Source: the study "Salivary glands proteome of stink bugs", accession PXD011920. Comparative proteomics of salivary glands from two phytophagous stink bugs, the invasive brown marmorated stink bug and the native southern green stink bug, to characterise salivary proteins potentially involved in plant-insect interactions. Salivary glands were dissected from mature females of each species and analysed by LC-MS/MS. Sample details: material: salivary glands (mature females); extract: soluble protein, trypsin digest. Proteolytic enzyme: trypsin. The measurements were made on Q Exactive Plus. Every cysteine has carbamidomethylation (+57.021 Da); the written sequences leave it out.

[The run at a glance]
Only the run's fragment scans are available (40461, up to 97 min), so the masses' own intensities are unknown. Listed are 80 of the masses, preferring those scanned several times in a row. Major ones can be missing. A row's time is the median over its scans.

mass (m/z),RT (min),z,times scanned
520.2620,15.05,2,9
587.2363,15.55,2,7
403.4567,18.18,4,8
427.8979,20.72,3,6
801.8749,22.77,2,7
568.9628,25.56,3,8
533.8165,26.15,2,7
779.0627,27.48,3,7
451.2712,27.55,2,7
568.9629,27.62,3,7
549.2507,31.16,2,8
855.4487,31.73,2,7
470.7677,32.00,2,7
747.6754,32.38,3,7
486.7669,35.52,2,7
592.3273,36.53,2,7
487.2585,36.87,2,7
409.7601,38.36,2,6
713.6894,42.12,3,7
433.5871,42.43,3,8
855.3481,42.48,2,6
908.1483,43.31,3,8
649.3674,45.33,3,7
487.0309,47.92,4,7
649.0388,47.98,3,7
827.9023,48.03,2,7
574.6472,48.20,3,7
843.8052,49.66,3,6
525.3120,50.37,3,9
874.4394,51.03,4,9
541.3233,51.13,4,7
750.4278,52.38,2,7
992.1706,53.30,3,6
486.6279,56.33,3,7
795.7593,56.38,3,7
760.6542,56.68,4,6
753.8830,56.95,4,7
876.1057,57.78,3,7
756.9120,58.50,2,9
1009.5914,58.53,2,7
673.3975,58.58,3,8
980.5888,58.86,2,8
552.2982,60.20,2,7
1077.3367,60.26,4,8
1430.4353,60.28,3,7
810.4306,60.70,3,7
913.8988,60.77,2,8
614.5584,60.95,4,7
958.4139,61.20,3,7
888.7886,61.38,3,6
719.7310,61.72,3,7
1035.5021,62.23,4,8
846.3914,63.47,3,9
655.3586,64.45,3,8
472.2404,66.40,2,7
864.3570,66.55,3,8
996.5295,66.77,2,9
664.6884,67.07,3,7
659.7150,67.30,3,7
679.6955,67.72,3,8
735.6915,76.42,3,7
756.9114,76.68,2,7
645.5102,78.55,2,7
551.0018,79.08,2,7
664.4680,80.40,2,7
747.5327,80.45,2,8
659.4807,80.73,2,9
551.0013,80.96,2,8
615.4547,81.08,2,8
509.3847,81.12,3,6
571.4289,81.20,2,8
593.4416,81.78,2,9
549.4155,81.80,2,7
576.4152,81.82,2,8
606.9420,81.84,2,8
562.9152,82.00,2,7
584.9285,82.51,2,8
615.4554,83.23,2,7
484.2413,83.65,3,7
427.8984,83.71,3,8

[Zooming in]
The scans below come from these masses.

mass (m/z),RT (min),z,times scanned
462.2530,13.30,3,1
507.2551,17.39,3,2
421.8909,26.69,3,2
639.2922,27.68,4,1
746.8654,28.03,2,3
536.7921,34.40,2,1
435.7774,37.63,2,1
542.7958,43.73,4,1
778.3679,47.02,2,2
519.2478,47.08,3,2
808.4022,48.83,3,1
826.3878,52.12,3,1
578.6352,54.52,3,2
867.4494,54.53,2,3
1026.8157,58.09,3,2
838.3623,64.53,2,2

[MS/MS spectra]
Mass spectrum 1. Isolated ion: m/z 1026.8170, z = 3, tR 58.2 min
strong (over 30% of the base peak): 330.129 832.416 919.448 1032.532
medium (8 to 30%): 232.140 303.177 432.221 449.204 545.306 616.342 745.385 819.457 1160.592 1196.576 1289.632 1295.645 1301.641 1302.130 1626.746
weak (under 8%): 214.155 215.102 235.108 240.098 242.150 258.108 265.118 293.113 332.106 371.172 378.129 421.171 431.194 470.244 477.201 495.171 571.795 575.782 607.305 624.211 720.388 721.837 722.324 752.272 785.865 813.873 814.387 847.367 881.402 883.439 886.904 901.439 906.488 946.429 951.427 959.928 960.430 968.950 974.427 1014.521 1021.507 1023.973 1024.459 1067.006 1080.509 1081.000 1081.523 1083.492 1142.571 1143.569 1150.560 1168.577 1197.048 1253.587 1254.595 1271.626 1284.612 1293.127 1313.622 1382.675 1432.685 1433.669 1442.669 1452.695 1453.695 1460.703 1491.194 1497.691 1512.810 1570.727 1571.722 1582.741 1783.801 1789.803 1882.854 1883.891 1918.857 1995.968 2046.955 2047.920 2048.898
Marked peaks:
| m/z | ion |
|---|---|
| 232.140 | y2 |
| 303.177 | y3 |
| 432.221 | y4 |
| 545.306 | y5 |
| 616.342 | y6 |
| 745.385 | y7 |
| 832.416 | y8 |
| 919.448 | y9 |
| 1032.532 | y10 |
| 1160.592 | y11 |
| 1289.632 | y12 |
| 1452.695 | y13 |
| 1783.801 | y16 |
| 1882.854 | y17 |
| 1995.968 | y18 |
| 1067.006 | y19++ |
| 1432.685 | y25++ |
| 215.102 | b2 |
| 330.129 | b3 |
| 477.201 | b4 |
| 847.367 | b7 |
| 946.429 | b8 |
| 1083.492 | b9 |
| 1196.576 | b10 |
| 1295.645 | b11 |
| 1382.675 | b12 |
| 1497.691 | b13 |
| 1626.746 | b14 |
| 813.873 | b14++ |
| 1789.803 | b15 |
| 1918.857 | b16 |
| 959.928 | b16++ |
| 1080.509 | b18++ |
| 901.439 | y9-H2O |
| 1014.521 | y10-H2O |
| 1142.571 | y11-H2O |
| 1143.569 | y11-NH3 |
| 571.795 | y11-H2O++ |
| 1271.626 | y12-H2O |
| 1293.127 | y23-NH3++ |
| 449.204 | a4 |
| 1168.577 | a10 |
| 214.155 | internal QL-CO |
| 240.098 | internal EQ-H2O |
| 242.150 | internal QL |
| 258.108 | internal EQ |
| 265.118 | internal EY-CO |
| 293.113 | internal EY |
| 332.106 | internal SDE |
| 371.172 | internal PLC |
| 378.129 | internal DDF |
| 421.171 | internal YEQ |
| 470.244 | internal PLCV |
| 495.171 | internal SDEY |
| 607.305 | internal PLCVH |
| 720.388 | internal PLCVHL |
| 960.430 | b16++ iso1 |
| 1453.695 | y13 iso1 |
Matches:
1) VDDFPLCVHLVSDEYEQLSSEALEAGR - 0.99

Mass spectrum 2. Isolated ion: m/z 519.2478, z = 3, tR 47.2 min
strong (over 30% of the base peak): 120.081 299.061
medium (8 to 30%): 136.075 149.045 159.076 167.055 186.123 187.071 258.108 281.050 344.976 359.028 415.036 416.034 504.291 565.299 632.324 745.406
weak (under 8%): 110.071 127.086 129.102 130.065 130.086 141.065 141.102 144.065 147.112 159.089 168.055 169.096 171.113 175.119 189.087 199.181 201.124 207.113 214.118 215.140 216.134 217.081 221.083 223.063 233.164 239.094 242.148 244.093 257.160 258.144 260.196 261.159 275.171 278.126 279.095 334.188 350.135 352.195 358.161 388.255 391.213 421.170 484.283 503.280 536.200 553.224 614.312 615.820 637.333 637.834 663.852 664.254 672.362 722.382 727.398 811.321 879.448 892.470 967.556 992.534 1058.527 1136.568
Marked peaks:
| m/z | ion |
|---|---|
| 147.112 | y1 |
| 275.171 | y2 |
| 388.255 | y3 |
| 503.280 | y4 |
| 632.324 | y5 |
| 745.406 | y6 |
| 892.470 | y7 |
| 187.071 | b2 |
| 258.108 | b3 |
| 421.170 | b4 |
| 536.200 | b5 |
| 664.254 | b6 |
| 811.321 | b7 |
| 129.102 | y1-H2O |
| 130.086 | y1-NH3 |
| 257.160 | y2-H2O |
| 258.144 | y2-NH3 |
| 614.312 | y5-H2O |
| 727.398 | y6-H2O |
| 159.076 | a2 |
| 350.135 | internal AYD |
| 358.161 | internal LED |
| 120.081 | immonium F |
| 136.075 | immonium Y |
Matches:
1) DAAYDQFLEDLQK - 0.99

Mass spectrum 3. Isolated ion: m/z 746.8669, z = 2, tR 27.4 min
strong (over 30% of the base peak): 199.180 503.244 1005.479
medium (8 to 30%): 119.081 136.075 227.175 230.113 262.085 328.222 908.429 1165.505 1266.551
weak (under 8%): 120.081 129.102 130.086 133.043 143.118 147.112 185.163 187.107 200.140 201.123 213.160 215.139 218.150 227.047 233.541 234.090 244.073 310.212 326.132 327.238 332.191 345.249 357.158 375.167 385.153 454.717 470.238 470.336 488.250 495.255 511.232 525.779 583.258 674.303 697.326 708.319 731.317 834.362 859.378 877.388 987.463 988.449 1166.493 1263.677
Marked peaks:
| m/z | ion |
|---|---|
| 147.112 | y1 |
| 332.191 | y3 |
| 495.255 | y4 |
| 697.326 | y6 |
| 908.429 | y8 |
| 454.717 | y8++ |
| 1005.479 | y9 |
| 503.244 | y9++ |
| 1165.505 | y10 |
| 583.258 | y10++ |
| 1266.551 | y11 |
| 227.175 | b2 |
| 328.222 | b3 |
| 488.250 | b4 |
| 129.102 | y1-H2O |
| 130.086 | y1-NH3 |
| 988.449 | y9-NH3 |
| 310.212 | b3-H2O |
| 470.238 | b4-H2O |
| 199.180 | a2 |
| 215.139 | internal IT |
| 234.090 | internal TC-CO |
| 244.073 | internal TC-H2O |
| 262.085 | internal TC |
| 357.158 | internal ITC-H2O |
| 375.167 | internal ITC |
| 511.232 | internal PPNMA |
| 133.043 | immonium C(cam) |
| 136.075 | immonium Y |
Matches:
1) LITCPPNMAYGQK - 0.99

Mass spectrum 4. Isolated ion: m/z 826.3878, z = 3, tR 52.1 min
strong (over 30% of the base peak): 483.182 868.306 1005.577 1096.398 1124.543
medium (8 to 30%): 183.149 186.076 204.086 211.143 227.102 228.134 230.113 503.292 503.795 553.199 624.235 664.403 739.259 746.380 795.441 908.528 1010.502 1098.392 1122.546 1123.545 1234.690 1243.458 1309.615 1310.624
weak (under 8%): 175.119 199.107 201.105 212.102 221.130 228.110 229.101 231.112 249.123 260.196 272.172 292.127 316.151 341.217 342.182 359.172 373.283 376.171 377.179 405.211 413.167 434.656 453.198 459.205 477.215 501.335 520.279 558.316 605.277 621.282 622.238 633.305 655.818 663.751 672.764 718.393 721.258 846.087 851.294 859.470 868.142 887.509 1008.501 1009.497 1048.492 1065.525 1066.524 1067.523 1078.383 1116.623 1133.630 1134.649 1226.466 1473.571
Marked peaks:
| m/z | ion |
|---|---|
| 260.196 | y2 |
| 373.283 | y3 |
| 501.335 | y4 |
| 664.403 | y5 |
| 795.441 | y6 |
| 908.528 | y7 |
| 1005.577 | y8 |
| 503.292 | y8++ |
| 1133.630 | y9 |
| 1234.690 | y10 |
| 553.199 | b5 |
| 624.235 | b6 |
| 739.259 | b7 |
| 868.306 | b8 |
| 434.656 | b8++ |
| 483.182 | b9++ |
| 1096.398 | b10 |
| 1243.458 | b11 |
| 622.238 | b11++ |
| 672.764 | b12++ |
| 1116.623 | y9-NH3 |
| 721.258 | b7-H2O |
| 1078.383 | b10-H2O |
| 663.751 | b12-H2O++ |
| 183.149 | internal PL-CO |
| 199.107 | internal EP-CO |
| 201.105 | internal PM-CO |
| 211.143 | internal PL |
| 212.102 | internal TQ-H2O |
| 227.102 | internal EP |
| 229.101 | internal PM |
| 230.113 | internal TQ |
| 231.112 | internal FT-H2O |
| 249.123 | internal FT |
| 292.127 | internal YQ |
| 342.182 | internal PLM |
| 359.172 | internal FTQ-H2O |
| 376.171 | internal PMF |
| 377.179 | internal FTQ |
| 405.211 | internal YQI |
| 413.167 | internal ADEP |
| 477.215 | internal PMFT |
| 605.277 | internal PMFTQ |
| 633.305 | internal PLMYQ |
| 503.795 | y8++ iso1 |
Matches:
1) N[Deamidated]GHNEADEPMFTQPLMYQIIK - 0.85
2) NGHN[Deamidated]EADEPMFTQPLMYQIIK - 0.10

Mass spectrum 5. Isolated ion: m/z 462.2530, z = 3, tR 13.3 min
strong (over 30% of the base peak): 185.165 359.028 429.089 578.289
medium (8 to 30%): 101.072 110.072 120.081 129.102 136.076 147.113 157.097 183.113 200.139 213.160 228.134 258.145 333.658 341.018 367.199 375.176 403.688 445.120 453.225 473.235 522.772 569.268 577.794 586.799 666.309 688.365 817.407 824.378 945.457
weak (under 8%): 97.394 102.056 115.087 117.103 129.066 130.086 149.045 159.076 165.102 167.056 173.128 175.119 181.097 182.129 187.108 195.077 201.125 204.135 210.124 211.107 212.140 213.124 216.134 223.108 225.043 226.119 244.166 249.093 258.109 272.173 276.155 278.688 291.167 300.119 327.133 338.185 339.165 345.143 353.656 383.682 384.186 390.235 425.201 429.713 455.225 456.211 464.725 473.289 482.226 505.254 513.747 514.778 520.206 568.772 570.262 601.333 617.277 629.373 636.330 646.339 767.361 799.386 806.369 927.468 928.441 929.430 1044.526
Marked peaks: no assignments
Matches: no reliable match

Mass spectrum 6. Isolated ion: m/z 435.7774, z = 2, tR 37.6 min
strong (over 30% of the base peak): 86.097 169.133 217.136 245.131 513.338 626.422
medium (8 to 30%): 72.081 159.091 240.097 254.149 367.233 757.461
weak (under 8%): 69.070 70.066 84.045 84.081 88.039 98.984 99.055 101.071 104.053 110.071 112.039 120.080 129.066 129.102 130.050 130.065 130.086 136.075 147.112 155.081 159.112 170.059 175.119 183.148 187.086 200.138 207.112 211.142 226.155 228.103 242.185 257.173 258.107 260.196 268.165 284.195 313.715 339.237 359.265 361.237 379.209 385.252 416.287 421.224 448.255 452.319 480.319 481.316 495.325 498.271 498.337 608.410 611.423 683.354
Marked peaks:
| m/z | ion |
|---|---|
| 147.112 | y1 |
| 260.196 | y2 |
| 359.265 | y3 |
| 416.287 | y4 |
| 513.338 | y5 |
| 257.173 | y5++ |
| 626.422 | y6 |
| 313.715 | y6++ |
| 757.461 | y7 |
| 245.131 | b2 |
| 129.102 | y1-H2O |
| 130.086 | y1-NH3 |
| 242.185 | y2-H2O |
| 217.136 | a2 |
| 155.081 | internal PG |
| 183.148 | internal LP-CO |
| 211.142 | internal LP |
| 254.149 | internal PGV |
| 268.165 | internal LPG |
| 367.233 | internal LPGV |
| 70.066 | immonium P |
| 72.081 | immonium V |
| 84.081 | immonium K-NH3 |
| 86.097 | immonium L/I |
| 104.053 | immonium M |
Matches:
1) IMLPGVLK - 0.99

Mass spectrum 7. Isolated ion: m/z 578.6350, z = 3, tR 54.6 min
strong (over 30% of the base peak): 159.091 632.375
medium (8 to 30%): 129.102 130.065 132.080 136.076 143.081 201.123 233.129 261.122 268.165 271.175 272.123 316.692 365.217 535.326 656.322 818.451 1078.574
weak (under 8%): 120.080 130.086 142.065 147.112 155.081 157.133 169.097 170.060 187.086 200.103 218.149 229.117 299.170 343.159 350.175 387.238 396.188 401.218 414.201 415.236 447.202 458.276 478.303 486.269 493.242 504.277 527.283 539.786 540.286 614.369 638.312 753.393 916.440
Marked peaks:
| m/z | ion |
|---|---|
| 147.112 | y1 |
| 218.149 | y2 |
| 365.217 | y3 |
| 478.303 | y4 |
| 535.326 | y5 |
| 268.165 | y5++ |
| 632.375 | y6 |
| 316.692 | y6++ |
| 818.451 | y7 |
| 1078.574 | y9 |
| 539.786 | y9++ |
| 143.081 | b2 |
| 527.283 | b6 |
| 656.322 | b7 |
| 916.440 | b9 |
| 129.102 | y1-H2O |
| 130.086 | y1-NH3 |
| 201.123 | y2-NH3 |
| 401.218 | y7-NH3++ |
| 638.312 | b7-H2O |
| 155.081 | internal PG |
| 229.117 | internal VE |
| 233.129 | internal PY-CO |
| 261.122 | internal PY |
| 415.236 | internal PGLF |
| 447.202 | internal PYW |
| 486.269 | internal PGLFA |
| 120.080 | immonium F |
| 136.076 | immonium Y |
| 159.091 | immonium W |
| 540.286 | y9++ iso1 |
Matches:
1) AAAVDVEPYWPGLFAK - 0.99

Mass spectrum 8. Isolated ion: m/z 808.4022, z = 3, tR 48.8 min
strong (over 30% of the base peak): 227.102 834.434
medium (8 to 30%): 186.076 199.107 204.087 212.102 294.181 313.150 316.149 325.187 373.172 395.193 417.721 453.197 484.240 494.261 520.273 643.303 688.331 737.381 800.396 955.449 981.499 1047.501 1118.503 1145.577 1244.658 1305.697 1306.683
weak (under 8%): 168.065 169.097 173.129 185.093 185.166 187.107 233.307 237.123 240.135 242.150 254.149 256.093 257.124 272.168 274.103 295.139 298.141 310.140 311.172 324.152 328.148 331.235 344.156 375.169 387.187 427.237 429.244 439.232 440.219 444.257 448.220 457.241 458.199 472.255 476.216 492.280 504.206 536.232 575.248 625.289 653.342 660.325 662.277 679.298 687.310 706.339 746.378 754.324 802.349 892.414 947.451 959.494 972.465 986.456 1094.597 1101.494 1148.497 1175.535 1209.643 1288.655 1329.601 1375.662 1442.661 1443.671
Marked peaks:
| m/z | ion |
|---|---|
| 331.235 | y3 |
| 737.381 | y7 |
| 834.434 | y8 |
| 417.721 | y8++ |
| 981.499 | y9 |
| 1094.597 | y10 |
| 1305.697 | y12 |
| 653.342 | y12++ |
| 257.124 | b3 |
| 344.156 | b4 |
| 457.241 | b5 |
| 643.303 | b7 |
| 955.449 | b10 |
| 1118.503 | b11 |
| 1329.601 | b13 |
| 1288.655 | y12-NH3 |
| 439.232 | b5-H2O |
| 440.219 | b5-NH3 |
| 625.289 | b7-H2O |
| 1101.494 | b11-NH3 |
| 429.244 | a5 |
| 295.139 | internal PSQ-H2O |
| 313.150 | internal PSQ |
| 325.187 | internal PNL |
| 387.187 | internal SLAD |
| 472.255 | internal PNLF |
| 476.216 | internal PSQY |
| 504.206 | internal PGYAD |
| 575.248 | internal PGYADA |
| 687.310 | internal PSQYPN |
Matches:
1) AGQSLADPSQYPNLFPGYADALK - 0.99
Likely also present: DSAVVWINDIELDK [z=2] - b3 274.103, b4 373.172, y9 1145.577, y10 1244.658

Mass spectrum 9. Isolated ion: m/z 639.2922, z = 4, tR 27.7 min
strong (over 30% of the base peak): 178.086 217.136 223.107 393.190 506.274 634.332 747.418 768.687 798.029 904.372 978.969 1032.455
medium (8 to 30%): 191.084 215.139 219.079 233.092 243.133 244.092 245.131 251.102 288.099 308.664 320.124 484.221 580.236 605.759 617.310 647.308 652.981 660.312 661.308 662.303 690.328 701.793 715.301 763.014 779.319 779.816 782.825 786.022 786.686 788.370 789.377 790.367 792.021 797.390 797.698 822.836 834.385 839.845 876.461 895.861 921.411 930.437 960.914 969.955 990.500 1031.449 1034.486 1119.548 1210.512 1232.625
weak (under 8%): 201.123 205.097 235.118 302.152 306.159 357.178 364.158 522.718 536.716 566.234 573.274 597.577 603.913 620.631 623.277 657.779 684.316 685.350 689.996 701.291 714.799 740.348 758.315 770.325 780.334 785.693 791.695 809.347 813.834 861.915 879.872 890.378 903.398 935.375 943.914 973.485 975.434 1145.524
Marked peaks:
| m/z | ion |
|---|---|
| 306.159 | y2 |
| 393.190 | y3 |
| 506.274 | y4 |
| 634.332 | y5 |
| 747.418 | y6 |
| 876.461 | y7 |
| 990.500 | y8 |
| 1119.548 | y9 |
| 1232.625 | y10 |
| 685.350 | y11++ |
| 797.390 | y13++ |
| 861.915 | y14++ |
| 930.437 | y15++ |
| 620.631 | y15+++ |
| 978.969 | y16++ |
| 652.981 | y16+++ |
| 768.687 | y19+++ |
| 797.698 | y20+++ |
| 251.102 | b2 |
| 782.825 | b13++ |
| 839.845 | b14++ |
| 904.372 | b15++ |
| 960.914 | b16++ |
| 245.131 | y4-NH3++ |
| 617.310 | y5-NH3 |
| 308.664 | y5-H2O++ |
| 973.485 | y8-NH3 |
| 969.955 | y16-H2O++ |
| 1034.486 | y17-H2O++ |
| 233.092 | b2-H2O |
| 320.124 | b3-H2O |
| 895.861 | b15-NH3++ |
| 223.107 | a2 |
| 191.084 | internal SM-CO |
| 201.123 | internal IS |
| 215.139 | internal LE-CO |
| 219.079 | internal SM |
| 235.118 | internal PH |
| 243.133 | internal LE |
| 244.092 | internal EN |
| 357.178 | internal LEN |
| 364.158 | internal EPH |
| 798.029 | y20+++ iso1 |
Matches:
1) YSSMEPHEHSHLENELQISMR - 0.99

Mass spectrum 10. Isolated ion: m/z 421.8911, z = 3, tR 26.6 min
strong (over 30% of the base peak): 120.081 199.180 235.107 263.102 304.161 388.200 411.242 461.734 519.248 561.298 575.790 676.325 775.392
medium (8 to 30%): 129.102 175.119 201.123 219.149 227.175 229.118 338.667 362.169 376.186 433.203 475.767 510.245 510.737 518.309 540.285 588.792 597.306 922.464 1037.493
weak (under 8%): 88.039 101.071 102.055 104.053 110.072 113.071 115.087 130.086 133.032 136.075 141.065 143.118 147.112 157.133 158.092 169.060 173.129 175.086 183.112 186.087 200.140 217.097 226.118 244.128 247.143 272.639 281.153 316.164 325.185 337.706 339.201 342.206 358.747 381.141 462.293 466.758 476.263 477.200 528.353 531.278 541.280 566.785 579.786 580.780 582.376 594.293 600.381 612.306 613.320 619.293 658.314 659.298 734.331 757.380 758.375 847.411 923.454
Marked peaks:
| m/z | ion |
|---|---|
| 175.119 | y1 |
| 304.161 | y2 |
| 433.203 | y3 |
| 561.298 | y4 |
| 281.153 | y4++ |
| 676.325 | y5 |
| 338.667 | y5++ |
| 775.392 | y6 |
| 388.200 | y6++ |
| 922.464 | y7 |
| 461.734 | y7++ |
| 1037.493 | y8 |
| 519.248 | y8++ |
| 575.790 | y9++ |
| 227.175 | b2 |
| 158.092 | y1-NH3 |
| 272.639 | y4-NH3++ |
| 658.314 | y5-H2O |
| 659.298 | y5-NH3 |
| 757.380 | y6-H2O |
| 510.245 | y8-H2O++ |
| 510.737 | y8-NH3++ |
| 566.785 | y9-H2O++ |
| 199.180 | a2 |
| 201.123 | internal ID-CO |
| 219.149 | internal FV-CO |
| 229.118 | internal ID |
| 235.107 | internal DF-CO |
| 244.128 | internal DK |
| 247.143 | internal FV |
| 263.102 | internal DF |
| 362.169 | internal DFV |
| 376.186 | internal IDF |
| 477.200 | internal DFVD |
| 88.039 | immonium D |
| 102.055 | immonium E |
| 120.081 | immonium F |
Matches:
1) LIDFVDKEER - 0.99

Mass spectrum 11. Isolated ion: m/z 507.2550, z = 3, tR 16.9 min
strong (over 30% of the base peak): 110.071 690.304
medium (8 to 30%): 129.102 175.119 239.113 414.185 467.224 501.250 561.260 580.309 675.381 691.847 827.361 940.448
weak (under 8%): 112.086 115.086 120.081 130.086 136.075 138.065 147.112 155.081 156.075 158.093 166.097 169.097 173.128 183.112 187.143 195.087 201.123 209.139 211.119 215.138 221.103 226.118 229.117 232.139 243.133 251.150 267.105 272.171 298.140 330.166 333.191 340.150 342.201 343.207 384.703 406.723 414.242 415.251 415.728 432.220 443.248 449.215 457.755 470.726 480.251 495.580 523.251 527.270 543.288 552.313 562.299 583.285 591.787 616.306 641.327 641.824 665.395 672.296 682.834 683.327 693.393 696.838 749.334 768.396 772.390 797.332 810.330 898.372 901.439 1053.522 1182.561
Marked peaks:
| m/z | ion |
|---|---|
| 175.119 | y1 |
| 432.220 | y3 |
| 561.260 | y4 |
| 690.304 | y5 |
| 827.361 | y6 |
| 414.185 | y6++ |
| 940.448 | y7 |
| 470.726 | y7++ |
| 1053.522 | y8 |
| 527.270 | y8++ |
| 1182.561 | y9 |
| 591.787 | y9++ |
| 641.327 | y10++ |
| 691.847 | y11++ |
| 239.113 | b2 |
| 467.224 | b4 |
| 580.309 | b5 |
| 693.393 | b6 |
| 415.728 | b7++ |
| 480.251 | b8++ |
| 158.093 | y1-NH3 |
| 672.296 | y5-H2O |
| 810.330 | y6-NH3 |
| 682.834 | y11-H2O++ |
| 683.327 | y11-NH3++ |
| 221.103 | b2-H2O |
| 449.215 | b4-H2O |
| 562.299 | b5-H2O |
| 675.381 | b6-H2O |
| 406.723 | b7-H2O++ |
| 211.119 | a2 |
| 552.313 | a5 |
| 665.395 | a6 |
| 501.250 | precursor-H2O+++ |
| 173.128 | internal TV-CO |
| 183.112 | internal TV-H2O |
| 201.123 | internal TV |
| 215.138 | internal EI-CO |
| 229.117 | internal VE |
| 243.133 | internal EI |
| 251.150 | internal LH |
| 330.166 | internal TVE |
| 342.201 | internal VEI |
| 443.248 | internal TVEI |
| 110.071 | immonium H |
| 112.086 | immonium R-NH3 |
| 641.824 | y10++ iso1 |
Matches:
1) HTVEILHEEQER - 0.99

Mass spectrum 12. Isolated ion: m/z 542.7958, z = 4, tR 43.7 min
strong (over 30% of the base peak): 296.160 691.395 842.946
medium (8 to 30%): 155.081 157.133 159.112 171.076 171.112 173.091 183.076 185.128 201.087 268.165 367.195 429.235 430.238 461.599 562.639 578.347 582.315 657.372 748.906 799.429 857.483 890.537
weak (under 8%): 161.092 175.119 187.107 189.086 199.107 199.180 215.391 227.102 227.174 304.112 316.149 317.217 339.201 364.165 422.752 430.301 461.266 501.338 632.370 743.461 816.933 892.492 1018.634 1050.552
Marked peaks:
| m/z | ion |
|---|---|
| 317.217 | y3 |
| 159.112 | y3++ |
| 430.301 | y4 |
| 501.338 | y5 |
| 743.461 | y7 |
| 890.537 | y8 |
| 1018.634 | y9 |
| 578.347 | y10++ |
| 691.395 | y12++ |
| 461.266 | y12+++ |
| 748.906 | y13++ |
| 799.429 | y14++ |
| 842.946 | y15++ |
| 892.492 | y16++ |
| 201.087 | b2 |
| 183.076 | b2-H2O |
| 296.160 | b3-H2O |
| 367.195 | b4-H2O |
| 173.091 | a2 |
| 157.133 | internal AL-CO |
| 161.092 | internal ST-CO |
| 171.076 | internal ST-H2O |
| 171.112 | internal AV |
| 185.128 | internal AL |
| 187.107 | internal VS |
| 189.086 | internal ST |
| 199.107 | internal PE-CO |
| 227.102 | internal PE |
| 304.112 | internal STD |
| 461.599 | y12+++ iso1 |
Matches:
1) EALAVSTDPEHKFELALGLK - 0.99

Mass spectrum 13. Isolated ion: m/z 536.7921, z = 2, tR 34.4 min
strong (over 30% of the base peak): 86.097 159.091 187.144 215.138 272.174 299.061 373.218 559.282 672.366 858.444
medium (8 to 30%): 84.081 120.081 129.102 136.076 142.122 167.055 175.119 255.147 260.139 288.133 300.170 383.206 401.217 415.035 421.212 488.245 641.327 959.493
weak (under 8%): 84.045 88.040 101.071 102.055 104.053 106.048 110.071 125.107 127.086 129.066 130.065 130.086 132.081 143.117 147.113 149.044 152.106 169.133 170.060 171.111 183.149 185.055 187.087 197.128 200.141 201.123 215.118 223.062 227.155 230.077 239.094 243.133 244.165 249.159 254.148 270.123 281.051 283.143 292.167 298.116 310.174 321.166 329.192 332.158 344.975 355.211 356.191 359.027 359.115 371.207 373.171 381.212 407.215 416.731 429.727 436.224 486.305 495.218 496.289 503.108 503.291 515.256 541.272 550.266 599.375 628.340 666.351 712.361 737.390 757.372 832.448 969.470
Marked peaks:
| m/z | ion |
|---|---|
| 175.119 | y1 |
| 272.174 | y2 |
| 373.218 | y3 |
| 488.245 | y4 |
| 559.282 | y5 |
| 672.366 | y6 |
| 858.444 | y7 |
| 429.727 | y7++ |
| 959.493 | y8 |
| 215.138 | b2 |
| 401.217 | b3 |
| 255.147 | y2-NH3 |
| 355.211 | y3-H2O |
| 356.191 | y3-NH3 |
| 541.272 | y5-H2O |
| 421.212 | y7-NH3++ |
| 197.128 | b2-H2O |
| 383.206 | b3-H2O |
| 496.289 | b4-H2O |
| 187.144 | a2 |
| 260.139 | internal TW-CO |
| 270.123 | internal TW-H2O |
| 288.133 | internal TW |
| 300.170 | internal WL |
| 371.207 | internal WLA |
| 86.097 | immonium L/I |
| 88.040 | immonium D |
| 159.091 | immonium W |
Matches:
1) LTWLADTPR - 0.99

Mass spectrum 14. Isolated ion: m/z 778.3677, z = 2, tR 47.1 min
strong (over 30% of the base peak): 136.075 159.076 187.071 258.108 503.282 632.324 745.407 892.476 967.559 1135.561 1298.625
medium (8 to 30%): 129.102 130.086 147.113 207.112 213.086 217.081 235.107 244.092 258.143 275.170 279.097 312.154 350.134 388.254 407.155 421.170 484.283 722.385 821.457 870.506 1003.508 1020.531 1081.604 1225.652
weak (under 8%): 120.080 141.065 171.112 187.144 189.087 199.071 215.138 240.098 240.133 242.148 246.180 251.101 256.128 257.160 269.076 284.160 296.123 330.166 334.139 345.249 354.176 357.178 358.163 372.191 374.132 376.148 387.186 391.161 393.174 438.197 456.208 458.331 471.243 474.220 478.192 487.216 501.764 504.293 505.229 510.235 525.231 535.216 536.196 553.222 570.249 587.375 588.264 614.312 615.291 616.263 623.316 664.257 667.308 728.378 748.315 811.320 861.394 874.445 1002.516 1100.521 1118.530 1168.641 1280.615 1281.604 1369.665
The same neutral mass as scan 2, at another charge and at about the same time. Recurring here: scan 2's b7, y1, y2, y3, y4, y5, y6 and y7.
Marked peaks:
| m/z | ion |
|---|---|
| 147.113 | y1 |
| 275.170 | y2 |
| 388.254 | y3 |
| 503.282 | y4 |
| 632.324 | y5 |
| 745.407 | y6 |
| 892.476 | y7 |
| 1020.531 | y8 |
| 1135.561 | y9 |
| 1298.625 | y10 |
| 1369.665 | y11 |
| 187.071 | b2 |
| 258.108 | b3 |
| 421.170 | b4 |
| 536.196 | b5 |
| 664.257 | b6 |
| 811.320 | b7 |
| 129.102 | y1-H2O |
| 130.086 | y1-NH3 |
| 257.160 | y2-H2O |
| 258.143 | y2-NH3 |
| 614.312 | y5-H2O |
| 615.291 | y5-NH3 |
| 728.378 | y6-NH3 |
| 1002.516 | y8-H2O |
| 1003.508 | y8-NH3 |
| 501.764 | y8-H2O++ |
| 1118.530 | y9-NH3 |
| 1280.615 | y10-H2O |
| 1281.604 | y10-NH3 |
| 240.098 | b3-H2O |
| 159.076 | a2 |
| 393.174 | a4 |
| 207.112 | internal AY-CO |
| 235.107 | internal AY |
| 242.148 | internal LQ |
| 244.092 | internal DQ |
| 251.101 | internal YD-CO |
| 279.097 | internal YD |
| 350.134 | internal AYD |
| 357.178 | internal DLQ |
| 358.163 | internal LED |
| 391.161 | internal DQF |
| 407.155 | internal YDQ |
| 471.243 | internal LEDL |
| 478.192 | internal AYDQ |
| 505.229 | internal FLED |
| 120.080 | immonium F |
| 136.075 | immonium Y |
Matches:
1) DAAYDQFLEDLQK - 0.99

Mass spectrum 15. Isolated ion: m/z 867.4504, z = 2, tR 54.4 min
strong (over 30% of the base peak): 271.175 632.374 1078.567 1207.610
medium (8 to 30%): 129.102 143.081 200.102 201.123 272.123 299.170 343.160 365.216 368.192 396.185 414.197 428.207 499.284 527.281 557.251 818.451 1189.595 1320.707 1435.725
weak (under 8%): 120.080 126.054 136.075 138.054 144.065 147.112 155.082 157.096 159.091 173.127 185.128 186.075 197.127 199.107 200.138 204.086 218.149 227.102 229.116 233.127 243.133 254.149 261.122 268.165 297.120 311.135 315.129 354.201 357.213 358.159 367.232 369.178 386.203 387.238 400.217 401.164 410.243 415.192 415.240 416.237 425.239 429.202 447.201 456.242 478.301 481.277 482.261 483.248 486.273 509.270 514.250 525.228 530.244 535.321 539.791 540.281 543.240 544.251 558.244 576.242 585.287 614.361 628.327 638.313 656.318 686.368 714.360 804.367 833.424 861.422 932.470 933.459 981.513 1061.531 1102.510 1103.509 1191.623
Same neutral mass as scan 7, at another charge and at about the same time. Shared peaks include scan 7's y2, y3, y4, y5, y6, y7, y9 and y9++.
Marked peaks:
| m/z | ion |
|---|---|
| 147.112 | y1 |
| 218.149 | y2 |
| 365.216 | y3 |
| 478.301 | y4 |
| 535.321 | y5 |
| 632.374 | y6 |
| 818.451 | y7 |
| 981.513 | y8 |
| 1078.567 | y9 |
| 539.791 | y9++ |
| 1207.610 | y10 |
| 143.081 | b2 |
| 428.207 | b5 |
| 527.281 | b6 |
| 656.318 | b7 |
| 1102.510 | b10 |
| 129.102 | y1-H2O |
| 200.138 | y2-H2O |
| 201.123 | y2-NH3 |
| 1061.531 | y9-NH3 |
| 1189.595 | y10-H2O |
| 509.270 | b6-H2O |
| 638.313 | b7-H2O |
| 400.217 | a5 |
| 499.284 | a6 |
| 628.327 | a7 |
| 155.082 | internal PG |
| 199.107 | internal EP-CO |
| 227.102 | internal EP |
| 229.116 | internal VE |
| 233.127 | internal PY-CO |
| 261.122 | internal PY |
| 268.165 | internal PGL |
| 447.201 | internal PYW |
| 486.273 | internal PGLFA |
| 544.251 | internal PYWP |
| 576.242 | internal EPYW |
| 714.360 | internal PYWPGL |
| 120.080 | immonium F |
| 136.075 | immonium Y |
| 159.091 | immonium W |
| 1103.509 | b10 iso1 |
Matches:
1) AAAVDVEPYWPGLFAK - 0.99

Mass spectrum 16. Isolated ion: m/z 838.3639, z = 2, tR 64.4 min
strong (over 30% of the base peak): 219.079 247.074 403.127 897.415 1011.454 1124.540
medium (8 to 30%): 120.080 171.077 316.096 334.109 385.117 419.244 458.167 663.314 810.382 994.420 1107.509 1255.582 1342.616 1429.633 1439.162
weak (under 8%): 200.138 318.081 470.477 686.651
Marked peaks:
| m/z | ion |
|---|---|
| 419.244 | y3 |
| 663.314 | y5 |
| 810.382 | y6 |
| 897.415 | y7 |
| 1011.454 | y8 |
| 1124.540 | y9 |
| 1255.582 | y10 |
| 1342.616 | y11 |
| 247.074 | b2 |
| 334.109 | b3 |
| 1107.509 | y9-NH3 |
| 316.096 | b3-H2O |
| 403.127 | b4-H2O |
| 219.079 | a2 |
| 120.080 | immonium F |
Matches:
1) DMSSMLNSFEDLMR - 0.99

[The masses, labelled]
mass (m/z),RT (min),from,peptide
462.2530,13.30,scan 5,no label
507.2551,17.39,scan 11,HTVEILHEEQER
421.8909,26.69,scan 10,LIDFVDKEER
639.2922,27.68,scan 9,YSSMEPHEHSHLENELQISMR
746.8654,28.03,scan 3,LITCPPNMAYGQK
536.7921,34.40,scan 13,LTWLADTPR
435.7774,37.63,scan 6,IMLPGVLK
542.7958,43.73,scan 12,EALAVSTDPEHKFELALGLK
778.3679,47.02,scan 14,DAAYDQFLEDLQK
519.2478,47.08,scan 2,DAAYDQFLEDLQK
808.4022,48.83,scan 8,AGQSLADPSQYPNLFPGYADALK
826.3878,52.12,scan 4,N[Deamidated]GHNEADEPMFTQPLMYQIIK (site uncertain)
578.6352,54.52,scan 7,AAAVDVEPYWPGLFAK
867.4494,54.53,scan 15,AAAVDVEPYWPGLFAK
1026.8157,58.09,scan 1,VDDFPLCVHLVSDEYEQLSSEALEAGR
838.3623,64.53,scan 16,DMSSMLNSFEDLMR